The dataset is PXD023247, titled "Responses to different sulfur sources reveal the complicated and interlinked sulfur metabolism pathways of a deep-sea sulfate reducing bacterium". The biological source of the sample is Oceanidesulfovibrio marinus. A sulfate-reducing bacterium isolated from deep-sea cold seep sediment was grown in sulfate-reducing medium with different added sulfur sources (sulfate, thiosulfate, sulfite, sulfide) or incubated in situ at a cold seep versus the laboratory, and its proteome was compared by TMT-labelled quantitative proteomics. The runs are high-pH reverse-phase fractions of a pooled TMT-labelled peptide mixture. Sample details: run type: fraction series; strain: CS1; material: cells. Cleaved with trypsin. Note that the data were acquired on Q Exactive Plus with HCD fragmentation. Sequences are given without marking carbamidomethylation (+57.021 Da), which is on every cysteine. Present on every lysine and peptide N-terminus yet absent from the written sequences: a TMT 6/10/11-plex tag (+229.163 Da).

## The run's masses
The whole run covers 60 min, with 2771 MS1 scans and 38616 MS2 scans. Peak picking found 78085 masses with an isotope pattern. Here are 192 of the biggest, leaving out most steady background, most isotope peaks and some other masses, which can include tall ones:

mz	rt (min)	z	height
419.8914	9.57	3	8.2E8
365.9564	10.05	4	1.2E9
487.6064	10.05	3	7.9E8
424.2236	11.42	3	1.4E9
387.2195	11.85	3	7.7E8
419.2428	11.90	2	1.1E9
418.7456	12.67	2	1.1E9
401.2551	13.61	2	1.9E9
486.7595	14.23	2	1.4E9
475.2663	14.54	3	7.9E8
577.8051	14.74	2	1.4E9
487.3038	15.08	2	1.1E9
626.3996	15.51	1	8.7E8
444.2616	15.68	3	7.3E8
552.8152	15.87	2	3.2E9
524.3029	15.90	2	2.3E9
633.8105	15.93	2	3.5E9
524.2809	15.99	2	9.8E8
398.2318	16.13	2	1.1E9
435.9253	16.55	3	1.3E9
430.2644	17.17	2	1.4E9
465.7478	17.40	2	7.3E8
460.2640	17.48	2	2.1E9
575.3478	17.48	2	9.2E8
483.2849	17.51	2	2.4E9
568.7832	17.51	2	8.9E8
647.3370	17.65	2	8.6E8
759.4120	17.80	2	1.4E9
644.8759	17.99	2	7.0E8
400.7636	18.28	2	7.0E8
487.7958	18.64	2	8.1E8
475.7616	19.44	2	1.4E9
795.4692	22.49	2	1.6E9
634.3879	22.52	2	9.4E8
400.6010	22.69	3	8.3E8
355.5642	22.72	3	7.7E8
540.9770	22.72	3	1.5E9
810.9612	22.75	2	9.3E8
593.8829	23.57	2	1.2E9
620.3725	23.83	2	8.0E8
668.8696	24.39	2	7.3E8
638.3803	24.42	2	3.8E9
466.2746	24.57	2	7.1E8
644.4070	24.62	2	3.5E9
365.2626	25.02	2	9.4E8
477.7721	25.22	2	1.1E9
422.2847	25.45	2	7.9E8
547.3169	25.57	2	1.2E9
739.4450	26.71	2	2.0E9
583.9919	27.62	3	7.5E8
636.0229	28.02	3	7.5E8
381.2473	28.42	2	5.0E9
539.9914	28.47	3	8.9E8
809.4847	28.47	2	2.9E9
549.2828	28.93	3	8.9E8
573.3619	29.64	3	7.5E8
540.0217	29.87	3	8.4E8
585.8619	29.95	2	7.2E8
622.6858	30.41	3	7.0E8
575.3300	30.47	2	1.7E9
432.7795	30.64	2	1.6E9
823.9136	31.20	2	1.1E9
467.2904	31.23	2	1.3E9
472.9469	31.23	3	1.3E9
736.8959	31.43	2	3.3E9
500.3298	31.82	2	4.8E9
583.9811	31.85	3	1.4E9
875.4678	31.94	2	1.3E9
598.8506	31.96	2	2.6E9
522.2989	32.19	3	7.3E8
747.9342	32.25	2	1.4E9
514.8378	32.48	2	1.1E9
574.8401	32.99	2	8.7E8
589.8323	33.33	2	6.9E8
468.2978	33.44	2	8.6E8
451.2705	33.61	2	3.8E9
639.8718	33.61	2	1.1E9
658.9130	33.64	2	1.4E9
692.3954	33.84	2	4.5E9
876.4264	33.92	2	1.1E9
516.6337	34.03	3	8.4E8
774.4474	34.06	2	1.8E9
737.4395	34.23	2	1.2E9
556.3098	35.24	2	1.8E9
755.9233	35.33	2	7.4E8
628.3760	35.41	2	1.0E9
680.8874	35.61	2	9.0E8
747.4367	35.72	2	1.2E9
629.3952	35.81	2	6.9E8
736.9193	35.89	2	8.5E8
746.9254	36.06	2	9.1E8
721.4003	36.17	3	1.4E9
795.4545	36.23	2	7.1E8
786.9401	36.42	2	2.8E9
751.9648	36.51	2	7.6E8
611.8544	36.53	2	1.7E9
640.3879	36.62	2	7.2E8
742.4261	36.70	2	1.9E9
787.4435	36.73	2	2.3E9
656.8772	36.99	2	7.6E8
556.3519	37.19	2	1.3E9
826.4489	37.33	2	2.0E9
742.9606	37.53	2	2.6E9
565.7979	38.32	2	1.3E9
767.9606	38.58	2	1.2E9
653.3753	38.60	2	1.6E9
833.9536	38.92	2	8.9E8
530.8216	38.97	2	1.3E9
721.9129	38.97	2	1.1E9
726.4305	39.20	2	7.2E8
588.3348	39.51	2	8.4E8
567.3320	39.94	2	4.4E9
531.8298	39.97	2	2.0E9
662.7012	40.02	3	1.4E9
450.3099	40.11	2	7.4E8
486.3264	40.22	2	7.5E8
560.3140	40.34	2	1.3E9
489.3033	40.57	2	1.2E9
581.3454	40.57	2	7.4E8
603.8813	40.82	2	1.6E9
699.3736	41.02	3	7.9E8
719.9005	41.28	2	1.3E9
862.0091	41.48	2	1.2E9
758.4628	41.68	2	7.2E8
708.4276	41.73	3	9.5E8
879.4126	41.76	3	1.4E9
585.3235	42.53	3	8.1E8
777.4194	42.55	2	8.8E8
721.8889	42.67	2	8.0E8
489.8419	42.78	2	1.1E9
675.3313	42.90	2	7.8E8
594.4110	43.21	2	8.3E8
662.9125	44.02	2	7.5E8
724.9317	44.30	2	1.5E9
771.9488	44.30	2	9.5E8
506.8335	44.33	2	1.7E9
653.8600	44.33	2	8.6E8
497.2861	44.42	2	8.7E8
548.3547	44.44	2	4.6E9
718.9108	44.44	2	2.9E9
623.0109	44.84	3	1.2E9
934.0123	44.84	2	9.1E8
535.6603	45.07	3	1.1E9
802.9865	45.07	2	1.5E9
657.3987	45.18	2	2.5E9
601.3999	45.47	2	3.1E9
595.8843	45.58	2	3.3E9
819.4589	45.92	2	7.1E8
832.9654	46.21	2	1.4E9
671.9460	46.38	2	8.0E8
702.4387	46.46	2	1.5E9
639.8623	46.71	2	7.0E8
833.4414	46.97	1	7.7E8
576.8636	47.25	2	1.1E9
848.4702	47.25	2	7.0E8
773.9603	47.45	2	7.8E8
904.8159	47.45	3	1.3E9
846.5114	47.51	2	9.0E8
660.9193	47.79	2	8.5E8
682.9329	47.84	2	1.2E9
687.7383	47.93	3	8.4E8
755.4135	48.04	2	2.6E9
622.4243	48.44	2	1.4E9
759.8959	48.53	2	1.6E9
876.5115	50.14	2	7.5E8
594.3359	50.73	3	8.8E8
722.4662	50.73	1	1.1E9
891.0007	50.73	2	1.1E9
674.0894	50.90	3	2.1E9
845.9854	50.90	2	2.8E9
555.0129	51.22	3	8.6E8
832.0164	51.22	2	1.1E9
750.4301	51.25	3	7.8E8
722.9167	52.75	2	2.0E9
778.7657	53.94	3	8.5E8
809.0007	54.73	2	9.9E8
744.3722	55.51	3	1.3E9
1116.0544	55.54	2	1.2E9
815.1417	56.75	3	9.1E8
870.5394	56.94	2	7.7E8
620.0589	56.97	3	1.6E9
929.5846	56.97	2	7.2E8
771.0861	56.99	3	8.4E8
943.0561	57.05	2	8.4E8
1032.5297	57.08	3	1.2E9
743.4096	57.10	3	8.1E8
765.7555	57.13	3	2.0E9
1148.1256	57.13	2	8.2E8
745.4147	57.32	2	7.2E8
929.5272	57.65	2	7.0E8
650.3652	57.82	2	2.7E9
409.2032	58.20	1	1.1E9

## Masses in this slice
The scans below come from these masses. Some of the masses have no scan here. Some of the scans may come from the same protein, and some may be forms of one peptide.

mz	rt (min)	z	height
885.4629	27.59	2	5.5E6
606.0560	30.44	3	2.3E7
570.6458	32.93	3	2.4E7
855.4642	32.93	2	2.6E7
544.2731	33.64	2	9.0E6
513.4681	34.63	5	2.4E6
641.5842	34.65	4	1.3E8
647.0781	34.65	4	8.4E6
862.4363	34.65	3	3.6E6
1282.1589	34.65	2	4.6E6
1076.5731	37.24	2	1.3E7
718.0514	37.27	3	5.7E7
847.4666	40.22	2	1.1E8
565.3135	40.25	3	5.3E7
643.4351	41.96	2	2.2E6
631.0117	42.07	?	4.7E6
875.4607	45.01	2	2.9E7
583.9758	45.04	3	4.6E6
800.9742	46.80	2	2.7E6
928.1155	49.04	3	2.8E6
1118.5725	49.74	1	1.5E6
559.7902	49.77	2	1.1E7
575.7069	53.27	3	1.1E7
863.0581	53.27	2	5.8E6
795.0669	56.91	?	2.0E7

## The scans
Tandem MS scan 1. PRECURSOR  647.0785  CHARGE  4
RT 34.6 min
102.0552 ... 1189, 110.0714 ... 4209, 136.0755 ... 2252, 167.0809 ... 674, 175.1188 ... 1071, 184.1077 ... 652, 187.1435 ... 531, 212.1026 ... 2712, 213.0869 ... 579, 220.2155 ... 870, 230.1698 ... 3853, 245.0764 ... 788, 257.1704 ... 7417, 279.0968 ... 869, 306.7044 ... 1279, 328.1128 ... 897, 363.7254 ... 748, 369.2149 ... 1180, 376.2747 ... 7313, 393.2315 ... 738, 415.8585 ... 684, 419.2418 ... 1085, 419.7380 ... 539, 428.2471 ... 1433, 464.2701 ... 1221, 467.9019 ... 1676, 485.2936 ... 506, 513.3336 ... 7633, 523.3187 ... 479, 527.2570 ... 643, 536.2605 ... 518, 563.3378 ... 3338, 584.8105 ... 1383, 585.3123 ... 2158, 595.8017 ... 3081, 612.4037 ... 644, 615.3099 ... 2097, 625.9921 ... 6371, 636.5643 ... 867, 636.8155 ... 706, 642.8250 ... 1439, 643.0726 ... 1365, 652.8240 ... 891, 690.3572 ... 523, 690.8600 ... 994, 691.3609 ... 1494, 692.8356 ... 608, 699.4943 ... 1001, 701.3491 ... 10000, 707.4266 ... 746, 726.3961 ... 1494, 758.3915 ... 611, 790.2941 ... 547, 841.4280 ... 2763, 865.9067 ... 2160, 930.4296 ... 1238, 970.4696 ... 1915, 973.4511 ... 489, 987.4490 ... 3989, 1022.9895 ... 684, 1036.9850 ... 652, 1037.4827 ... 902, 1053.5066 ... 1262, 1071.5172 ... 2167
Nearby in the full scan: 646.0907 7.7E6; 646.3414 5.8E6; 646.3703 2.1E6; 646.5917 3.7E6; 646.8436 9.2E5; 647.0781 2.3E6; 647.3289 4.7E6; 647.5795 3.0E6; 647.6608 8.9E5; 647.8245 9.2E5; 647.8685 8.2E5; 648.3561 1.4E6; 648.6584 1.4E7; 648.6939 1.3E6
Likeliest peptide: YAVYDETIPNPTDENVHK with a sodium ion in place of a proton (+21.982 Da) (unlocalised) (probable)
Explained peaks: 376.2747 (y1 +K); 513.3336 (y2 +H); 257.1704 (y2^2+); 612.4037 (y3 +V); 306.7044 (y3^2+); 363.7254 (y4^2+ +N); 428.2471 (y5^2+ +E); 595.8017 (y8^2+ +PTD(na)); 652.8240 (y9^2+ +N); 701.3491 (y10^2+ +P); 467.9019 (y10^3+); 393.2315 (b1 +Y); 464.2701 (b2 +A); 563.3378 (b3 +V); 726.3961 (b4 +Y); 841.4280 (b5 +D); 970.4696 (b6 +E); 1071.5172 (b7 +T); 419.2418 (y5-H2O^2+); 419.7380 (y5-NH3^2+); 692.8356 (y10-NH3^2+); 1053.5066 (b7-H2O); 642.8250 (precursor-NH3^4+); 184.1077 (internal PN-CO); 212.1026 (internal PN); 245.0764 (internal DE); 279.0968 (internal YD); 102.0552 (imm E); 110.0714 (imm H); 136.0755 (imm Y); 230.1698 (intact tag); 643.0726 (precursor-NH3^4+ isotope)

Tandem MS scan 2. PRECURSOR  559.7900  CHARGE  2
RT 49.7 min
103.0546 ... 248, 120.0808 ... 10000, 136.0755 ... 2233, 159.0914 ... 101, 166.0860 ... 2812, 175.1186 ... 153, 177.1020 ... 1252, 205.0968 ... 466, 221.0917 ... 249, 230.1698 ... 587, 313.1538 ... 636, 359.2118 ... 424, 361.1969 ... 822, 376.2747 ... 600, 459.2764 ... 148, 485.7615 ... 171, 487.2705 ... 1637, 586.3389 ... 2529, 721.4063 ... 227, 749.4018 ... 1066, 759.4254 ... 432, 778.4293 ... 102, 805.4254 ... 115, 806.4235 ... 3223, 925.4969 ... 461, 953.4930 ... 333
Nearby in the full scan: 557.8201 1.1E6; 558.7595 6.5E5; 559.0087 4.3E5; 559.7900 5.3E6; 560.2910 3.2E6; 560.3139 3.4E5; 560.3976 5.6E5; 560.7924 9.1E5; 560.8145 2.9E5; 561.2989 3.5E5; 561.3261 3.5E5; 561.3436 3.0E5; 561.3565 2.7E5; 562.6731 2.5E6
Likeliest peptide: EQVYGFF (secure)
Explained peaks: 166.0860 (y1 +F); 313.1538 (y2 +F); 359.2118 (b1 +E); 487.2705 (b2 +Q); 586.3389 (b3 +V); 749.4018 (b4 +Y); 806.4235 (b5 +G); 953.4930 (b6 +F); 459.2764 (a2); 721.4063 (a4); 778.4293 (a5); 925.4969 (a6); 177.1020 (internal GF-CO); 205.0968 (internal GF); 221.0917 (internal YG); 120.0808 (imm F); 136.0755 (imm Y); 230.1698 (intact tag)

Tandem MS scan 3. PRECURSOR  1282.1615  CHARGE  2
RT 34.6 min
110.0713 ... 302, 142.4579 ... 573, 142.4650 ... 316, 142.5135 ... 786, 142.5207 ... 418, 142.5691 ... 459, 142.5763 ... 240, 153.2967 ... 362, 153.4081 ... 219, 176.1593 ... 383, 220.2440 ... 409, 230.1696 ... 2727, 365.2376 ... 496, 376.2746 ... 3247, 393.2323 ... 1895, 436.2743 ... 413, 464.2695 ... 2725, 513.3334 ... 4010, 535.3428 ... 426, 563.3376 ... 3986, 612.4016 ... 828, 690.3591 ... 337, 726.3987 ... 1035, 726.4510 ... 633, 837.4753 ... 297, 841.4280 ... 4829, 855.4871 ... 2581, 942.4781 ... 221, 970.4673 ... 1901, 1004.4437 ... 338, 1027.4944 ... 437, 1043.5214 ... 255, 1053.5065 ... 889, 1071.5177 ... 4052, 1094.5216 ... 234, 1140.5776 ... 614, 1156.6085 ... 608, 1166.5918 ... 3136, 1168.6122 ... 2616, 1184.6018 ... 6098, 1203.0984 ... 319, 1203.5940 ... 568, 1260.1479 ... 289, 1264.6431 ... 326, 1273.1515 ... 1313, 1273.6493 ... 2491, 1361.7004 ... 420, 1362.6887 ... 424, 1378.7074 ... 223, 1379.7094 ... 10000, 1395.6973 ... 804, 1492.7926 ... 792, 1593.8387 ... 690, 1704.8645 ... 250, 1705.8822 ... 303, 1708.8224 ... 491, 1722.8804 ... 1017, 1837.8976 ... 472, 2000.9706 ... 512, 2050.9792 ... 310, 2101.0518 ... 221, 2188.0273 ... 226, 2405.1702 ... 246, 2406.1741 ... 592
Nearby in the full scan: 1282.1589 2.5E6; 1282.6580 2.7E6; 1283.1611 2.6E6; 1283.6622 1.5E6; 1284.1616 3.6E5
Compared with scan 1, this peptide measures about 21.98 Da lighter. The peaks in common include that scan's b3, b4, b5, b6, b7, y1, y2 and y3. Shifted by that mass, divided by the ion's charge: that scan's y10^2+ to 690.3591.
Likeliest peptide: YAVYDETIPNPTDENVHK (secure)
Explained peaks: 376.2746 (y1 +K); 513.3334 (y2 +H); 612.4016 (y3 +V); 726.4510 (y4 +N); 855.4871 (y5 +E); 1168.6122 (y8 +PTD); 1379.7094 (y10 +PN); 690.3591 (y10^2+); 1492.7926 (y11 +I); 1593.8387 (y12 +T); 1722.8804 (y13 +E); 2000.9706 (y15 +YD); 393.2323 (b1 +Y); 464.2695 (b2 +A); 563.3376 (b3 +V); 726.3987 (b4 +Y); 841.4280 (b5 +D); 970.4673 (b6 +E); 1071.5177 (b7 +T); 1184.6018 (b8 +I); 1395.6973 (b10 +PN); 1708.8224 (b13 +PTD); 2050.9792 (b16 +ENV); 2188.0273 (b17 +H); 1094.5216 (b17^2+); 837.4753 (y5-H2O); 1264.6431 (y9-H2O); 1361.7004 (y10-H2O); 1362.6887 (y10-NH3); 1704.8645 (y13-H2O); 1053.5065 (b7-H2O); 1166.5918 (b8-H2O); 365.2376 (a1); 436.2743 (a2); 535.3428 (a3); 942.4781 (a6); 1043.5214 (a7); 1156.6085 (a8); 1273.1515 (precursor-H2O^2+); 1273.6493 (precursor-NH3^2+); 110.0713 (imm H); 230.1696 (intact tag); 1705.8822 (y13-H2O isotope)

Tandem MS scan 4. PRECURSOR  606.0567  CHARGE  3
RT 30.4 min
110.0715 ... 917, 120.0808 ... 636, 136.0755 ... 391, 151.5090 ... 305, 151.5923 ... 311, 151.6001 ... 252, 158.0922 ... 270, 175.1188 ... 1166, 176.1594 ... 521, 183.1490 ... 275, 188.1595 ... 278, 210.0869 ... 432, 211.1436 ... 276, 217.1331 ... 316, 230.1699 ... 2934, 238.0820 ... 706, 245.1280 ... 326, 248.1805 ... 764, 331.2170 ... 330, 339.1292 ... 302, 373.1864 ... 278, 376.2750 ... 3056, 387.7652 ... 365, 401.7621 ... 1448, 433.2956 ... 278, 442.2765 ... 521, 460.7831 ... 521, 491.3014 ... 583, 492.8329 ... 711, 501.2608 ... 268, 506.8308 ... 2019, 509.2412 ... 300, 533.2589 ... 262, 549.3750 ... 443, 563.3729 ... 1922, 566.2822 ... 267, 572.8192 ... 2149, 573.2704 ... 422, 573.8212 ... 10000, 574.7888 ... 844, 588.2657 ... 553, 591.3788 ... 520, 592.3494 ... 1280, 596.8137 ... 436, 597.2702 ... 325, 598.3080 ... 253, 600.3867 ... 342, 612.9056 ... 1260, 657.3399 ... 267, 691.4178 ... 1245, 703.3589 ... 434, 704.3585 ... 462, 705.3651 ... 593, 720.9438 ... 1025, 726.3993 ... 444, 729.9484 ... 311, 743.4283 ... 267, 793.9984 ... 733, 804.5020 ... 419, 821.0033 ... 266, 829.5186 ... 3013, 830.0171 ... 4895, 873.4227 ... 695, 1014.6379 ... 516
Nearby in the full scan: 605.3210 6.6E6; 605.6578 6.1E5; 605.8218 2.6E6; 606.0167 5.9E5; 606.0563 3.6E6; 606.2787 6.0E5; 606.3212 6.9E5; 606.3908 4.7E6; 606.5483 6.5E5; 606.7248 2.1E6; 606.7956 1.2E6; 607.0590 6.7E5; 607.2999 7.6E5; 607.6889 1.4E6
Likeliest peptide: GGTKPLIVTDK (secure)
Explained peaks: 376.2750 (y1 +K); 491.3014 (y2 +D); 592.3494 (y3 +T); 691.4178 (y4 +V); 804.5020 (y5 +I); 1014.6379 (y7 +PL); 401.7621 (b4^2+); 506.8308 (b6^2+ +PL); 563.3729 (b7^2+ +I); 612.9056 (b8^2+ +V); 720.9438 (b10^2+ +TD); 230.1699 (intact tag)

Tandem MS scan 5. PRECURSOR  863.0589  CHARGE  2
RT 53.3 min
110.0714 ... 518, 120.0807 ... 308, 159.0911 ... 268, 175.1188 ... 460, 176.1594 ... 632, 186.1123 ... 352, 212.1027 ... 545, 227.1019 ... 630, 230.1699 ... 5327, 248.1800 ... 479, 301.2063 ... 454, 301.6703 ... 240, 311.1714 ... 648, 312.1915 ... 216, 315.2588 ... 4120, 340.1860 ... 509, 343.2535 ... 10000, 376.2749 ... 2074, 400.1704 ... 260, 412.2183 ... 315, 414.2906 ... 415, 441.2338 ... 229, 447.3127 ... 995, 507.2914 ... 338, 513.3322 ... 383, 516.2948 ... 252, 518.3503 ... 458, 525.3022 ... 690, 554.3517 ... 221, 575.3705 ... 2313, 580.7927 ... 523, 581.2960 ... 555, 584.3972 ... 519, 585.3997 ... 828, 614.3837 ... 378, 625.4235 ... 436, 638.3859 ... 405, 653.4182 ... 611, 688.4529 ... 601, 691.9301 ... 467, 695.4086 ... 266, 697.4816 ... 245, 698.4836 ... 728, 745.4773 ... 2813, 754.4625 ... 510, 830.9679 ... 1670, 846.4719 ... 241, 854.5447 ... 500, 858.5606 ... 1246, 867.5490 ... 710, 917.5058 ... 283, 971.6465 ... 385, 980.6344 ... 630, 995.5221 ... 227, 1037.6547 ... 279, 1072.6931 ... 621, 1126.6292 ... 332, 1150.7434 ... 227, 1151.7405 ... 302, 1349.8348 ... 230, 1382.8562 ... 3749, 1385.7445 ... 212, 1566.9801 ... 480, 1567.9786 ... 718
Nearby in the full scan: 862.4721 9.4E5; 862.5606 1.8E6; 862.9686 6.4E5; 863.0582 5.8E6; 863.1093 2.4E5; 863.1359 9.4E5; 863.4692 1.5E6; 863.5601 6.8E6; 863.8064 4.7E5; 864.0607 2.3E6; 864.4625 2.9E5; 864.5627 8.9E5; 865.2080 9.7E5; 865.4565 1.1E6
Likeliest peptide: IPNVTLIGIGAAK (secure)
Explained peaks: 376.2749 (y1 +K); 447.3127 (y2 +A); 518.3503 (y3 +A); 575.3705 (y4 +G); 688.4529 (y5 +I); 745.4773 (y6 +G); 858.5606 (y7 +I); 971.6465 (y8 +L); 1072.6931 (y9 +T); 1382.8562 (y12 +PNV); 691.9301 (y12^2+); 343.2535 (b1 +I); 554.3517 (b3 +PN); 653.4182 (b4 +V); 754.4625 (b5 +T); 867.5490 (b6 +L); 980.6344 (b7 +I); 1037.6547 (b8 +G); 1150.7434 (b9 +I); 1349.8348 (b12 +GAA); 315.2588 (a1); 625.4235 (a4); 854.5447 (precursor-NH3^2+); 212.1027 (internal PN); 311.1714 (internal PNV); 412.2183 (internal PNVT); 525.3022 (internal PNVTL); 638.3859 (internal PNVTLI); 230.1699 (intact tag); 1151.7405 (b9 isotope)

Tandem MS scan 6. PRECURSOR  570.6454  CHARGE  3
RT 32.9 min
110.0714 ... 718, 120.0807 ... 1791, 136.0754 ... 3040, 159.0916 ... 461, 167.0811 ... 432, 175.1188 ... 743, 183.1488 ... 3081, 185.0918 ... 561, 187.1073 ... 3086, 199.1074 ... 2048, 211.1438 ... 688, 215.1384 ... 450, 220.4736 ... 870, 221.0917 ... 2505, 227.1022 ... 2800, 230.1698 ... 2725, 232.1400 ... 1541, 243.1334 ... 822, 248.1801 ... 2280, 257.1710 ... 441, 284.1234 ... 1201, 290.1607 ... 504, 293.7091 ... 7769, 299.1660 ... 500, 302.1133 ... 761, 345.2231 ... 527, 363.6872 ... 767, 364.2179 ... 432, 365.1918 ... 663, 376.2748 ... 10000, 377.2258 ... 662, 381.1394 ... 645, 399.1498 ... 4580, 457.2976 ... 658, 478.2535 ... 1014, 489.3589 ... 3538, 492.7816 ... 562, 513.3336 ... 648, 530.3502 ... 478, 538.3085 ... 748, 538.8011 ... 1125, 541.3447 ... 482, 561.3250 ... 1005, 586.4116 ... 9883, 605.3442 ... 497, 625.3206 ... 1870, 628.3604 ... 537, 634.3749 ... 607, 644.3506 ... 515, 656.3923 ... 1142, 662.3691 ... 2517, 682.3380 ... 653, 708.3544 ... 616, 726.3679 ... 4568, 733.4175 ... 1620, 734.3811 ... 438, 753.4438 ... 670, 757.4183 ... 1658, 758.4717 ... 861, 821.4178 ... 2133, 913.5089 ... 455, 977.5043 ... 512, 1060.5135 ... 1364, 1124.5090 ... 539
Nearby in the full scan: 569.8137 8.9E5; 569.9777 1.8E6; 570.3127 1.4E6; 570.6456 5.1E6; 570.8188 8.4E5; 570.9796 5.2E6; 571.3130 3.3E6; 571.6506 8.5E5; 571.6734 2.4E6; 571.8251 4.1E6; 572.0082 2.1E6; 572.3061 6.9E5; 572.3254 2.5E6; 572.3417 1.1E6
Likeliest peptide: M(ox)TFTPEGDPIK (secure)
Explained peaks: 376.2748 (y1 +K); 489.3589 (y2 +I); 586.4116 (y3 +P); 293.7091 (y3^2+); 492.7816 (y7^2+); 478.2535 (b2 +M(ox)T); 625.3206 (b3 +F); 726.3679 (b4 +T); 1124.5090 (b8); 561.3250 (b3-CH4SO); 662.3691 (b4-CH4SO); 708.3544 (b4-H2O); 1060.5135 (b8-CH4SO); 183.1488 (internal PI-CO); 199.1074 (internal TP); 211.1438 (internal PI); 227.1022 (internal PE); 284.1234 (internal PEG); 399.1498 (internal PEGD); 120.0807 (imm F); 230.1698 (intact tag)

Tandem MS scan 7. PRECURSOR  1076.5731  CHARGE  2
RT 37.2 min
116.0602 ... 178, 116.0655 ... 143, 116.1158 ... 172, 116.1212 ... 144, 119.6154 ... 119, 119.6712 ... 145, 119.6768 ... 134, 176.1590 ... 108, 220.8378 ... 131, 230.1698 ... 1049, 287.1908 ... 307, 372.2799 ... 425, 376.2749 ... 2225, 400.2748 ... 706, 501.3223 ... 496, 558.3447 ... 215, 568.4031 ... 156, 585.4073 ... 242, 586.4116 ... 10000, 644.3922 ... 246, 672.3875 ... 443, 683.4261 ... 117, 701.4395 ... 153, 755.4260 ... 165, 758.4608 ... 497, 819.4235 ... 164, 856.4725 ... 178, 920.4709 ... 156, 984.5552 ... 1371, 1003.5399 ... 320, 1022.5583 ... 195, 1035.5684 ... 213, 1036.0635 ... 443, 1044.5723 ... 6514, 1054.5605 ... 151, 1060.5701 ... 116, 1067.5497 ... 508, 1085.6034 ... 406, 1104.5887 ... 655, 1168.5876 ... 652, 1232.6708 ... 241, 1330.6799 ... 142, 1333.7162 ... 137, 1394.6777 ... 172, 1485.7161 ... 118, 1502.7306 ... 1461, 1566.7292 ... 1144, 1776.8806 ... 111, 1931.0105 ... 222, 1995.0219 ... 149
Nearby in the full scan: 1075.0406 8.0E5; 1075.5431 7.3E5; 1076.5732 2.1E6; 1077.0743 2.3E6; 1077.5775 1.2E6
Against scan 6, the neutral mass is about 442.22 Da heavier. The peaks in common include scan 6's y1 and y3. Shifted by that mass: scan 6's b2 to 920.4709 (b7 here), b4 to 1168.5876 (b9 here), b8 to 1566.7292 (b13 here).
Likeliest peptide: GITGNM(ox)TFTPEGDPIK (secure)
Explained peaks: 376.2749 (y1 +K); 586.4116 (y3 +PI); 701.4395 (y4 +D); 758.4608 (y5 +G); 984.5552 (y7 +PE); 1085.6034 (y8 +T); 1232.6708 (y9 +F); 1333.7162 (y10 +T); 287.1908 (b1 +G); 400.2748 (b2 +I); 501.3223 (b3 +T); 558.3447 (b4 +G); 672.3875 (b5 +N); 819.4235 (b6 +M(ox)); 920.4709 (b7 +T); 1168.5876 (b9 +FT); 1394.6777 (b11 +PE); 1566.7292 (b13 +GD); 1776.8806 (b15 +PI); 568.4031 (y3-H2O); 683.4261 (y4-H2O); 755.4260 (b6-CH4SO); 856.4725 (b7-CH4SO); 1003.5399 (b8-CH4SO); 1104.5887 (b9-CH4SO); 1330.6799 (b11-CH4SO); 1502.7306 (b13-CH4SO); 372.2799 (a2); 644.3922 (a5); 1044.5723 (precursor-CH4SO^2+); 230.1698 (intact tag)

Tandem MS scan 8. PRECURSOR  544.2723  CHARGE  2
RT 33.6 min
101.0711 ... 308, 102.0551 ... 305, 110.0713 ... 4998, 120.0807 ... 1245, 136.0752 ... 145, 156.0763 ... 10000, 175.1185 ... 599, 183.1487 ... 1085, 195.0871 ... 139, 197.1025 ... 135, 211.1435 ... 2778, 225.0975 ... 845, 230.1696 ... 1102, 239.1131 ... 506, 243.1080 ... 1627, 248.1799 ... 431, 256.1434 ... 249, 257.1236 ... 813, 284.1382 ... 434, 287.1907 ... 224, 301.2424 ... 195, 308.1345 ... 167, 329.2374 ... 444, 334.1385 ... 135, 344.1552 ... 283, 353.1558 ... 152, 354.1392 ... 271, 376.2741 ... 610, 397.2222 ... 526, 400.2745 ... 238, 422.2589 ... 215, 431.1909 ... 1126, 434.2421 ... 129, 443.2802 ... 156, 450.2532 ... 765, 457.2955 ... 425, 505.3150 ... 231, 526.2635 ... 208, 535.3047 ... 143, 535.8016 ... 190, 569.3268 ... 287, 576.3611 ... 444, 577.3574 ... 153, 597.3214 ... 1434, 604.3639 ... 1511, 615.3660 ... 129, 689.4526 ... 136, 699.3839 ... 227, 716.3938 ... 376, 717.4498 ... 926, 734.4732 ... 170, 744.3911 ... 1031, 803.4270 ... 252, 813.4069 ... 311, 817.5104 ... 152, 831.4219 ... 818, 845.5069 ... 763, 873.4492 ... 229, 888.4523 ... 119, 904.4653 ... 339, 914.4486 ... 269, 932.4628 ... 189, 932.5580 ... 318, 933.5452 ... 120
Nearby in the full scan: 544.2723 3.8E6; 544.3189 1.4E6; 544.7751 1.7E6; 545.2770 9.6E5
Likeliest peptide: GYFFSTH (secure)
Explained peaks: 156.0763 (y1 +H); 257.1236 (y2 +T); 344.1552 (y3 +S); 287.1907 (b1 +G); 450.2532 (b2 +Y); 597.3214 (b3 +F); 744.3911 (b4 +F); 831.4219 (b5 +S); 932.4628 (b6 +T); 239.1131 (y2-H2O); 813.4069 (b5-H2O); 422.2589 (a2); 569.3268 (a3); 716.3938 (a4); 803.4270 (a5); 110.0713 (imm H); 120.0807 (imm F); 136.0752 (imm Y); 230.1696 (intact tag)

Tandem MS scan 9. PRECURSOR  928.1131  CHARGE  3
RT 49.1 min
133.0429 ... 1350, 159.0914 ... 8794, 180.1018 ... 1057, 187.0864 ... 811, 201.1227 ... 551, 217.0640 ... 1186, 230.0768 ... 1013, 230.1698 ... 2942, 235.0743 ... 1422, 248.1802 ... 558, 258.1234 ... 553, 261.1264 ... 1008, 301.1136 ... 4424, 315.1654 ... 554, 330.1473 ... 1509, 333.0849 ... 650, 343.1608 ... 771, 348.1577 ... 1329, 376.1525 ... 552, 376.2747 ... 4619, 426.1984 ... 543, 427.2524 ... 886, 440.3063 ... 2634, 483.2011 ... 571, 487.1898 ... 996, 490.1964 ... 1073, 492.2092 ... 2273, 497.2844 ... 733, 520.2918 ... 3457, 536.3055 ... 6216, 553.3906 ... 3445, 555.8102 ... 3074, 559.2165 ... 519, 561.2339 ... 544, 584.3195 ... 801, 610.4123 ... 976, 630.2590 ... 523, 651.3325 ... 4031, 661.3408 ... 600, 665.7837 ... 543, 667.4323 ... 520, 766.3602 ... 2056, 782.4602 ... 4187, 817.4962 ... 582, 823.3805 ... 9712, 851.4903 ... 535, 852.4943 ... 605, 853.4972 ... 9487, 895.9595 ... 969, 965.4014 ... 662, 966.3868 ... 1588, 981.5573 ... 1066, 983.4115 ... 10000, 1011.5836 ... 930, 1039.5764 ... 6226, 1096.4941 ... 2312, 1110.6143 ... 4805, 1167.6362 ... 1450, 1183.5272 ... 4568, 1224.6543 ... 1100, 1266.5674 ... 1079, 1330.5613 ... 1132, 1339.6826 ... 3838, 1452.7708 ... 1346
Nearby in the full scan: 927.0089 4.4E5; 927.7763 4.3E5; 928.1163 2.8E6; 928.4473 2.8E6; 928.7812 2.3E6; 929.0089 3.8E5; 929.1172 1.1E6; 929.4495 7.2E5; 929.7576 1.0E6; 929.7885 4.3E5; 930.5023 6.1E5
Likeliest peptide: PIIGGDAWAGGDLM(ox)SLCGDDCK (secure)
Explained peaks: 376.2747 (y1 +K); 536.3055 (y2 +C); 651.3325 (y3 +D); 766.3602 (y4 +D); 823.3805 (y5 +G); 983.4115 (y6 +C); 492.2092 (y6^2+); 1096.4941 (y7 +L); 1183.5272 (y8 +S); 1330.5613 (y9 +M(ox)); 665.7837 (y9^2+); 440.3063 (b2 +PI); 553.3906 (b3 +I); 610.4123 (b4 +G); 667.4323 (b5 +G); 782.4602 (b6 +D); 853.4972 (b7 +A); 1039.5764 (b8 +W); 1110.6143 (b9 +A); 1167.6362 (b10 +G); 1224.6543 (b11 +G); 1339.6826 (b12 +D); 1452.7708 (b13 +L); 965.4014 (y6-H2O); 966.3868 (y6-NH3); 483.2011 (y6-H2O^2+); 1266.5674 (y9-CH4SO); 1011.5836 (a8); 201.1227 (internal SL); 217.0640 (internal M(ox)S-H2O); 230.0768 (internal GGD); 235.0743 (internal M(ox)S); 258.1234 (internal AW); 261.1264 (internal LM(ox)); 301.1136 (internal GGDA); 330.1473 (internal LM(ox)S-H2O); 333.0849 (internal CGD); 343.1608 (internal IGGD); 348.1577 (internal LM(ox)S); 376.1525 (internal DLM(ox)); 133.0429 (imm C(cam)); 159.0914 (imm W); 230.1698 (intact tag)

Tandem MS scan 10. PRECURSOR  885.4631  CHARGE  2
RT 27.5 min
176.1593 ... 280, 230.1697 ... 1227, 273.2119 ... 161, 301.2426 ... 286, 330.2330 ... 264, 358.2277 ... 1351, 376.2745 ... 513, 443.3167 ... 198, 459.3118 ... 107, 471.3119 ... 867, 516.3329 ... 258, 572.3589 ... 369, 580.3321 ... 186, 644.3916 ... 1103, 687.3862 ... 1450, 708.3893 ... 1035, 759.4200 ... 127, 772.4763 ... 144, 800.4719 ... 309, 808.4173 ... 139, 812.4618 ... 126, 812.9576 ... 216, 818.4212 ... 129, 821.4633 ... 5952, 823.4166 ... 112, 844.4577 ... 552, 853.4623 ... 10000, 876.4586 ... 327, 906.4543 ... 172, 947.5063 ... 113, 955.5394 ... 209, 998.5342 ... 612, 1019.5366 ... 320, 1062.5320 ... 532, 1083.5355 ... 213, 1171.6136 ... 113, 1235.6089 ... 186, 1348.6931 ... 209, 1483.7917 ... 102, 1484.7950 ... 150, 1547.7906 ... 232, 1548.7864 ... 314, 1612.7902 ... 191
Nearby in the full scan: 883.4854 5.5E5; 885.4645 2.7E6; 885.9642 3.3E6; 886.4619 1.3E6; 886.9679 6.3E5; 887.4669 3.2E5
Likeliest peptide: QITDLM(ox)DGAGM(ox)K (secure)
Explained peaks: 376.2745 (y1 +K); 580.3321 (y3 +GM(ox)); 708.3893 (y5 +GA); 823.4166 (y6 +D); 1083.5355 (y8 +LM(ox)); 358.2277 (b1 +Q); 471.3119 (b2 +I); 572.3589 (b3 +T); 687.3862 (b4 +D); 800.4719 (b5 +L); 947.5063 (b6 +M(ox)); 1062.5320 (b7 +D); 459.3118 (y2-CH4SO); 516.3329 (y3-CH4SO); 644.3916 (y5-CH4SO); 759.4200 (y6-CH4SO); 906.4543 (y7-CH4SO); 1019.5366 (y8-CH4SO); 1235.6089 (y10-CH4SO); 1348.6931 (y11-CH4SO); 998.5342 (b7-CH4SO); 330.2330 (a1); 443.3167 (a2); 772.4763 (a5); 853.4623 (precursor-CH4SO^2+); 876.4586 (precursor-H2O^2+); 230.1697 (intact tag)

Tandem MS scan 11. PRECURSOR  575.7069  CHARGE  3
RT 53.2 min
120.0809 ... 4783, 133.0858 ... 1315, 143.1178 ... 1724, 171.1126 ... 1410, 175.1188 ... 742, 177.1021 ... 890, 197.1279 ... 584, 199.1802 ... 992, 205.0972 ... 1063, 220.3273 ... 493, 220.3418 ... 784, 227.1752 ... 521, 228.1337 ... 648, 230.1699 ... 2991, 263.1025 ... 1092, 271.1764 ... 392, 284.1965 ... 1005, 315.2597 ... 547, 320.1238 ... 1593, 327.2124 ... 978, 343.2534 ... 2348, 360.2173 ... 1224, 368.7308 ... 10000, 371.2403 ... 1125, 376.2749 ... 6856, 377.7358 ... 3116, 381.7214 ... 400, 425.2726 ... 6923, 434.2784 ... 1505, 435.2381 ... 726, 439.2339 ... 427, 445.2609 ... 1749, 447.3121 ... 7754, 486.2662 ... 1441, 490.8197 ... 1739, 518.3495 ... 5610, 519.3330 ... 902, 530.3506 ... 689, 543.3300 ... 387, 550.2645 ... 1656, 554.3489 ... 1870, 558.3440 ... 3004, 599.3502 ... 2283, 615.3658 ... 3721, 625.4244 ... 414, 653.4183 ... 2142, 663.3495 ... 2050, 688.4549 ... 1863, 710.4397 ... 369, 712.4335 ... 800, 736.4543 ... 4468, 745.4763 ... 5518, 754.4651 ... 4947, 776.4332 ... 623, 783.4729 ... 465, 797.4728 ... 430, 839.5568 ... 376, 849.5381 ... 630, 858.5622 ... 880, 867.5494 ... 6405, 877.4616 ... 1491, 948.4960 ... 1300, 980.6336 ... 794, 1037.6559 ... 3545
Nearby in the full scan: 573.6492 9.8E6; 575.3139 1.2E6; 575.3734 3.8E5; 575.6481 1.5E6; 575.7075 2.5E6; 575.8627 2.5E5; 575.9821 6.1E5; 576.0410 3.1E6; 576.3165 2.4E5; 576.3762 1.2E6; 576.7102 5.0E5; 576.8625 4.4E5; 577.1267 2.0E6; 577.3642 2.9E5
Same neutral mass as scan 5, at another charge and at about the same time. Shared peaks include that scan's b7, b8, y1, y2, y3, y5, y6 and y7.
Likeliest peptide: IPNVTLIGIGAAK (secure)
Explained peaks: 376.2749 (y1 +K); 447.3121 (y2 +A); 518.3495 (y3 +A); 688.4549 (y5 +IG); 745.4763 (y6 +G); 858.5622 (y7 +I); 343.2534 (b1 +I); 554.3489 (b3 +PN); 653.4183 (b4 +V); 754.4651 (b5 +T); 867.5494 (b6 +L); 980.6336 (b7 +I); 1037.6559 (b8 +G); 558.3440 (y4-NH3); 736.4543 (b5-H2O); 849.5381 (b6-H2O); 315.2597 (a1); 625.4244 (a4); 839.5568 (a6); 143.1178 (internal IG-CO); 171.1126 (internal IG); 199.1802 (internal LI-CO); 227.1752 (internal LI); 228.1337 (internal GIG); 284.1965 (internal LIG); 230.1699 (intact tag)

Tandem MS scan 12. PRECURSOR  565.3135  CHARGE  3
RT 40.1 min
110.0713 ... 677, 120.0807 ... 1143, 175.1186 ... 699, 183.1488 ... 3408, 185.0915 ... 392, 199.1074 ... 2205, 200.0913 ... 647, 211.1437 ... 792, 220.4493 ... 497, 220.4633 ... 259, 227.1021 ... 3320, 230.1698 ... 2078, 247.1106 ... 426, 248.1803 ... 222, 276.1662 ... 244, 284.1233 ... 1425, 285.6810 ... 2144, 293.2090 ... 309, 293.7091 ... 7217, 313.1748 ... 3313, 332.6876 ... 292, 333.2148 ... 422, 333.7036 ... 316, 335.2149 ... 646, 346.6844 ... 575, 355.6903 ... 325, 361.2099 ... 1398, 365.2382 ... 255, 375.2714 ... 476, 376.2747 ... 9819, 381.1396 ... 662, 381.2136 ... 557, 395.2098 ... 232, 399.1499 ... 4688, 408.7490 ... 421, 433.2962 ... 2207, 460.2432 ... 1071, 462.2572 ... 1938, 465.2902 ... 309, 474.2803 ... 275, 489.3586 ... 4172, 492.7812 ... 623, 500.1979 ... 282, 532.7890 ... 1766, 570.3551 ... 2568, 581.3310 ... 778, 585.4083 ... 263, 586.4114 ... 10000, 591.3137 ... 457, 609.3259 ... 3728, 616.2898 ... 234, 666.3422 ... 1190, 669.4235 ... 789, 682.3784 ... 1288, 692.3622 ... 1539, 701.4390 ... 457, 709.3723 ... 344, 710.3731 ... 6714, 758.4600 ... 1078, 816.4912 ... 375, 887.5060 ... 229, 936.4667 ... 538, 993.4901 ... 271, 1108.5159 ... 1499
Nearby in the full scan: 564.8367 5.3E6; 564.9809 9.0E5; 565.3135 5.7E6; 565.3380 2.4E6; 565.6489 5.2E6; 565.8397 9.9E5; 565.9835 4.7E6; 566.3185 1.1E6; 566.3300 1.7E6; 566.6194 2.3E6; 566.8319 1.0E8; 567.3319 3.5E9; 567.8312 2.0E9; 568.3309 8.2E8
Compared with scan 6, this peptide measures about 16.00 Da lighter. Recurring here: scan 6's y1, y2, y3, y3^2+ and y7^2+. Shifted by that mass: scan 6's b2 to 462.2572, b3 to 609.3259, b4 to 710.3731, b8 to 1108.5159.
Likeliest peptide: MTFTPEGDPIK (secure)
Explained peaks: 376.2747 (y1 +K); 489.3586 (y2 +I); 586.4114 (y3 +P); 293.7091 (y3^2+); 701.4390 (y4 +D); 758.4600 (y5 +G); 887.5060 (y6 +E); 492.7812 (y7^2+ +P); 361.2099 (b1 +M); 462.2572 (b2 +T); 609.3259 (b3 +F); 710.3731 (b4 +T); 936.4667 (b6 +PE); 993.4901 (b7 +G); 1108.5159 (b8 +D); 591.3137 (b3-H2O); 692.3622 (b4-H2O); 333.2148 (a1); 581.3310 (a3); 682.3784 (a4); 183.1488 (internal PI-CO); 199.1074 (internal TP); 211.1437 (internal PI); 227.1021 (internal PE); 284.1233 (internal PEG); 399.1499 (internal PEGD); 120.0807 (imm F); 230.1698 (intact tag)

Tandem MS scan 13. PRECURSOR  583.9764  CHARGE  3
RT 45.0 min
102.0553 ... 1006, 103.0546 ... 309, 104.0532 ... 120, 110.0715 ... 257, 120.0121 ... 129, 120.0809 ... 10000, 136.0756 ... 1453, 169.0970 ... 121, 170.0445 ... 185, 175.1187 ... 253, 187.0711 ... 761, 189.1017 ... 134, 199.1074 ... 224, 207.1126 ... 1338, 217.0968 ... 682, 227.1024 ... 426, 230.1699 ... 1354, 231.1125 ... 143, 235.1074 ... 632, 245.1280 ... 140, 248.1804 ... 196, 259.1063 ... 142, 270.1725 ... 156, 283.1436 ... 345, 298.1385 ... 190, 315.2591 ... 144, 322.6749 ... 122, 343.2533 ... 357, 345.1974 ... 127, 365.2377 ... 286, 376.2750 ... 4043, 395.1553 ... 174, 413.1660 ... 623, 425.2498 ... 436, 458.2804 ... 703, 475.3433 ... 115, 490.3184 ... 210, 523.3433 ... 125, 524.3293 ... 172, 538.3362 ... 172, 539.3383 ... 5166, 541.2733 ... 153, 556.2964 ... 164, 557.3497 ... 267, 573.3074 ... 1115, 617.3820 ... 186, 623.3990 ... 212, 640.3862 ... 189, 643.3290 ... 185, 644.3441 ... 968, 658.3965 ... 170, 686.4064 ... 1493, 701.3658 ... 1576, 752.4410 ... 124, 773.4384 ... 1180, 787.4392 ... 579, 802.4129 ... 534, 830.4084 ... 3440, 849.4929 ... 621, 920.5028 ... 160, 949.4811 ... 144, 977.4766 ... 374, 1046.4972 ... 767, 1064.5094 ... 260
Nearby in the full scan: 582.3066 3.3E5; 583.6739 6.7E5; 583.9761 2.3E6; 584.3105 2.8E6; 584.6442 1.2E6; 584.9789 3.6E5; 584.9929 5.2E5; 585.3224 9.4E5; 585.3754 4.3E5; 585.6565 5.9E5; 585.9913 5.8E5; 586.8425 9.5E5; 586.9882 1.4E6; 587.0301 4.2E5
Likeliest peptide: IN(deam)DAGEFSFYK (secure)
Explained peaks: 376.2750 (y1 +K); 539.3383 (y2 +Y); 270.1725 (y2^2+); 686.4064 (y3 +F); 773.4384 (y4 +S); 920.5028 (y5 +F); 343.2533 (b1 +I); 458.2804 (b2 +N(deam)); 573.3074 (b3 +D); 644.3441 (b4 +A); 701.3658 (b5 +G); 830.4084 (b6 +E); 977.4766 (b7 +F); 1064.5094 (b8 +S); 1046.4972 (b8-H2O); 315.2591 (a1); 802.4129 (a6); 949.4811 (a7); 187.0711 (internal DA); 207.1126 (internal FS-CO); 217.0968 (internal FS-H2O); 235.1074 (internal FS); 102.0553 (imm E); 120.0809 (imm F); 136.0756 (imm Y); 230.1699 (intact tag)

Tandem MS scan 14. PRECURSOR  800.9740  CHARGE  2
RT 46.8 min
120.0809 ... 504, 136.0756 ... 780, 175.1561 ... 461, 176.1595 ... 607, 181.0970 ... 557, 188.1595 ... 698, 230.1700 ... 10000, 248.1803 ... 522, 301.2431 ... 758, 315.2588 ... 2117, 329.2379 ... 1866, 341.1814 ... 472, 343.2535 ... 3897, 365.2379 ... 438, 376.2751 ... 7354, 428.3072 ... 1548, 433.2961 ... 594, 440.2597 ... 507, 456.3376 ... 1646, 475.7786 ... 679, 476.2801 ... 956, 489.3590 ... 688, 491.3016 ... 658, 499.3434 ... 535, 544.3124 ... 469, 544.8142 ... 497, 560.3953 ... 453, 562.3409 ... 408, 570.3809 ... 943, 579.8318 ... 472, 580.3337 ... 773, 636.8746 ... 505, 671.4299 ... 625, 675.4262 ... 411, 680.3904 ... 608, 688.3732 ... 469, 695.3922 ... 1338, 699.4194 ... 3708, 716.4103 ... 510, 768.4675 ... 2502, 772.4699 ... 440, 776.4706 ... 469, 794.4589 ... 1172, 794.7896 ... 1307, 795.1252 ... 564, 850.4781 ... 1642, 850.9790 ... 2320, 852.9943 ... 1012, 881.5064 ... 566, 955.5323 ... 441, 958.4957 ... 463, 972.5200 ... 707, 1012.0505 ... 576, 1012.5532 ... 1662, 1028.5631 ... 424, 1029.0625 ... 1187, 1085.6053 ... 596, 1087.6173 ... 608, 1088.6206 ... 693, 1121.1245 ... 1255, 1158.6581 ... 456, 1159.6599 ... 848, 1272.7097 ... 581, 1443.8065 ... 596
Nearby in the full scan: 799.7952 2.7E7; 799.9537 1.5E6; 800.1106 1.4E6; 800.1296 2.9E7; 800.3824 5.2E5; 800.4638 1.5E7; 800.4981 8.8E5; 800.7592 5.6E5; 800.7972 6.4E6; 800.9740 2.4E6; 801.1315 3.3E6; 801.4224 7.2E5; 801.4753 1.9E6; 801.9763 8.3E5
Likeliest peptide: VVAFETFTTK (secure)
Explained peaks: 376.2751 (y1 +K); 955.5323 (y6); 1272.7097 (y9 +VAF); 329.2379 (b1 +V); 428.3072 (b2 +V); 499.3434 (b3 +A); 301.2431 (a1); 120.0809 (imm F); 230.1700 (intact tag)

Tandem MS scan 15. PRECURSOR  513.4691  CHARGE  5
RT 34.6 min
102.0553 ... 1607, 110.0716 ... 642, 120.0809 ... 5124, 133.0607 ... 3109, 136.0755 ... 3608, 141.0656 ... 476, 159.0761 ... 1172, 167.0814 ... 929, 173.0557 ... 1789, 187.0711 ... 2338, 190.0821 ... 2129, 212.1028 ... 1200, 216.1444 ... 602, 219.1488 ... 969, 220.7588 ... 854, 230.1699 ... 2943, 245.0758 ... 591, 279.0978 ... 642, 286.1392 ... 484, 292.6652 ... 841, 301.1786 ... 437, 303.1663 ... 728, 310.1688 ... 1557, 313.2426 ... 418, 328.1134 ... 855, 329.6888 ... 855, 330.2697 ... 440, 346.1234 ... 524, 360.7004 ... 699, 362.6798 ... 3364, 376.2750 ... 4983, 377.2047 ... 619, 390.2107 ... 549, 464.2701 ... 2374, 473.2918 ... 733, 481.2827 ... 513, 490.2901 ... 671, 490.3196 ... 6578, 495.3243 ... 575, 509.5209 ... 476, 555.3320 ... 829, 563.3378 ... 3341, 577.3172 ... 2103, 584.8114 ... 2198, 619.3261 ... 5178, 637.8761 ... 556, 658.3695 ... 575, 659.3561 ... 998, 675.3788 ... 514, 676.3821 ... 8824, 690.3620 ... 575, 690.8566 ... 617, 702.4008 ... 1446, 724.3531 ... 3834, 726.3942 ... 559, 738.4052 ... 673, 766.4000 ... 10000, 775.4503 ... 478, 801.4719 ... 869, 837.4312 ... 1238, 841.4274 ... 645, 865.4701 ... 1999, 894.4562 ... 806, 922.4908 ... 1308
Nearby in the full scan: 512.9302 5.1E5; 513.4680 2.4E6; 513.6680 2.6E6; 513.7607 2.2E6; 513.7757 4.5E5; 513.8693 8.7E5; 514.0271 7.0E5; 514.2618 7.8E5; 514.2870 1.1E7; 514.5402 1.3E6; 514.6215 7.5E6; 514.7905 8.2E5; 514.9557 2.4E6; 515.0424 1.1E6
The same neutral mass as scan 3, in a different charge state and at about the same time. The peaks in common include that scan's b2, b3, b4, b5, y1 and y10^2+.
Likeliest peptide: YAVYDETIPNPTDENVHK (probable)
Explained peaks: 376.2750 (y1 +K); 584.8114 (y8^2+); 390.2107 (y8^3+); 690.3620 (y10^2+ +PN); 464.2701 (b2 +YA); 563.3378 (b3 +V); 726.3942 (b4 +Y); 841.4274 (b5 +D); 495.3243 (y2-H2O); 328.1134 (internal DET-H2O); 346.1234 (internal DET); 102.0553 (imm E); 110.0716 (imm H); 136.0755 (imm Y); 230.1699 (intact tag)
Apparently also in the isolation window: M(ox)LEFVGENK/3 at m/z 514.29, with 490.2901 (b2); 490.3196 (y2); 676.3821 (y4); 766.4000 (b4); 775.4503 (y5); 865.4701 (b5); 922.4908 (b6)

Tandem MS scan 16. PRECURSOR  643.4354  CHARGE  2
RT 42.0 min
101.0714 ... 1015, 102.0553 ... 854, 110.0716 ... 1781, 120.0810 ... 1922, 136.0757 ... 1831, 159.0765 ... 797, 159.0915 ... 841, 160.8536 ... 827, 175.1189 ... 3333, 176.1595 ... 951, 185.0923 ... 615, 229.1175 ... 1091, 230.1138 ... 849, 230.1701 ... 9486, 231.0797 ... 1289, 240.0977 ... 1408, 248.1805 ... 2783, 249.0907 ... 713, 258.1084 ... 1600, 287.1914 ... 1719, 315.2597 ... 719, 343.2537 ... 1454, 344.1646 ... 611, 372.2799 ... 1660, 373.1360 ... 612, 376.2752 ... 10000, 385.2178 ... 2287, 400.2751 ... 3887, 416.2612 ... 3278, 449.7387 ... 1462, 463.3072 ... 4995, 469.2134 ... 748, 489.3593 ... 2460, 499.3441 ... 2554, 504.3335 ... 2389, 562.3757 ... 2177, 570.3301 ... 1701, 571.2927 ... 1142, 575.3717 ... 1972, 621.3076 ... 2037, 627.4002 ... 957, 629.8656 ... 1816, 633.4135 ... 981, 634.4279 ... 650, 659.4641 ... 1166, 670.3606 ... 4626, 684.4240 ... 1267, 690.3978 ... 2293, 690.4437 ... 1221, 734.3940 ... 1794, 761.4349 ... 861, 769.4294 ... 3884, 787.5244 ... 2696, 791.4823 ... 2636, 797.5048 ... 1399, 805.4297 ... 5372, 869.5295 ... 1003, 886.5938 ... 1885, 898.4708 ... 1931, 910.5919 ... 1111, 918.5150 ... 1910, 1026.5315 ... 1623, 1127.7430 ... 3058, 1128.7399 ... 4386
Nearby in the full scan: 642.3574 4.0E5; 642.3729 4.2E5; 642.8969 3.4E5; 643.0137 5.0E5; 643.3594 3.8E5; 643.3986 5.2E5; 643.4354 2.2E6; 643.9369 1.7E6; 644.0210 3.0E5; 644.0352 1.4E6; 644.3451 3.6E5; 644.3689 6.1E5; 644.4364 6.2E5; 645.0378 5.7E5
Likeliest peptide: GIVGAGILK (secure)
Explained peaks: 376.2752 (y1 +K); 489.3593 (y2 +L); 659.4641 (y4 +GI); 787.5244 (y6 +GA); 886.5938 (y7 +V); 287.1914 (b1 +G); 400.2751 (b2 +I); 499.3441 (b3 +V); 627.4002 (b5 +GA); 684.4240 (b6 +G); 797.5048 (b7 +I); 910.5919 (b8 +L); 372.2799 (a2); 634.4279 (precursor-H2O^2+); 230.1701 (intact tag)

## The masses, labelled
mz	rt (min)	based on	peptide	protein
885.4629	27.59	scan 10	QITDLM(ox)DGAGM(ox)K	Iron-containing alcohol dehydrogenase (A0A6P1Z9T4)
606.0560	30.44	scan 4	GGTKPLIVTDK	Iron-containing alcohol dehydrogenase (A0A6P1Z9T4)
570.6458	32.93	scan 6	M(ox)TFTPEGDPIK	ABC transporter substrate-binding protein (A0A6P1ZF97)
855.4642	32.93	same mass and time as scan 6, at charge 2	M(ox)TFTPEGDPIK	ABC transporter substrate-binding protein (A0A6P1ZF97)
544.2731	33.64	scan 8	GYFFSTH	ABC transporter substrate-binding protein (A0A6P1ZF97)
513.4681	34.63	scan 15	YAVYDETIPNPTDENVHK	Iron-containing alcohol dehydrogenase (A0A6P1Z9T4)
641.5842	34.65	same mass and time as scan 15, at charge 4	YAVYDETIPNPTDENVHK	Iron-containing alcohol dehydrogenase (A0A6P1Z9T4)
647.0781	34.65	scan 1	YAVYDETIPNPTDENVHK + a sodium ion in place of a proton (+21.982 Da) (site open)	Iron-containing alcohol dehydrogenase (A0A6P1Z9T4)
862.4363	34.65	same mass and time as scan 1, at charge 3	YAVYDETIPNPTDENVHK and a sodium ion in place of a proton (+21.982 Da), position not fixed by the fragments	Iron-containing alcohol dehydrogenase (A0A6P1Z9T4)
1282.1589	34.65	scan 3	YAVYDETIPNPTDENVHK	Iron-containing alcohol dehydrogenase (A0A6P1Z9T4)
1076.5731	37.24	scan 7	GITGNM(ox)TFTPEGDPIK	ABC transporter substrate-binding protein (A0A6P1ZF97)
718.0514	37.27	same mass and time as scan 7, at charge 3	GITGNM(ox)TFTPEGDPIK	ABC transporter substrate-binding protein (A0A6P1ZF97)
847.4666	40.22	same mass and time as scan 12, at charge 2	MTFTPEGDPIK	ABC transporter substrate-binding protein (A0A6P1ZF97)
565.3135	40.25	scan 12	MTFTPEGDPIK	ABC transporter substrate-binding protein (A0A6P1ZF97)
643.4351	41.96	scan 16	GIVGAGILK	Iron-containing alcohol dehydrogenase (A0A6P1Z9T4)
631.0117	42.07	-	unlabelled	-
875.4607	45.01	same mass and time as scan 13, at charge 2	IN(deam)DAGEFSFYK	ABC transporter substrate-binding protein (A0A6P1ZF97)
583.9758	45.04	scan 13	IN(deam)DAGEFSFYK	ABC transporter substrate-binding protein (A0A6P1ZF97)
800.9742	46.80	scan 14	VVAFETFTTK	ABC transporter substrate-binding protein (A0A6P1ZF97)
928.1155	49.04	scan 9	PIIGGDAWAGGDLM(ox)SLCGDDCK	ABC transporter substrate-binding protein (A0A6P1ZF97)
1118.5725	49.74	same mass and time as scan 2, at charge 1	EQVYGFF	Iron-containing alcohol dehydrogenase (A0A6P1Z9T4)
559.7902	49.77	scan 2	EQVYGFF	Iron-containing alcohol dehydrogenase (A0A6P1Z9T4)
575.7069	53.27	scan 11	IPNVTLIGIGAAK	Iron-containing alcohol dehydrogenase (A0A6P1Z9T4)
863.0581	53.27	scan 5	IPNVTLIGIGAAK	Iron-containing alcohol dehydrogenase (A0A6P1Z9T4)
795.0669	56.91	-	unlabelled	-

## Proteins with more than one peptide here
- Scans 1, 2, 3, 4, 5, 10, 11, 15 and 16: 6 peptides of Iron-containing alcohol dehydrogenase (DQK91_21595, A0A6P1Z9T4). These scans cover residues 5-24 and 34-83 of its 393 residues.
- Scans 6, 7, 8, 9, 12, 13 and 14: 6 peptides of ABC transporter substrate-binding protein (DQK91_13695, A0A6P1ZF97). These scans cover residues 197-206, 249-277, 349-364 and 371-381 of its 385 residues.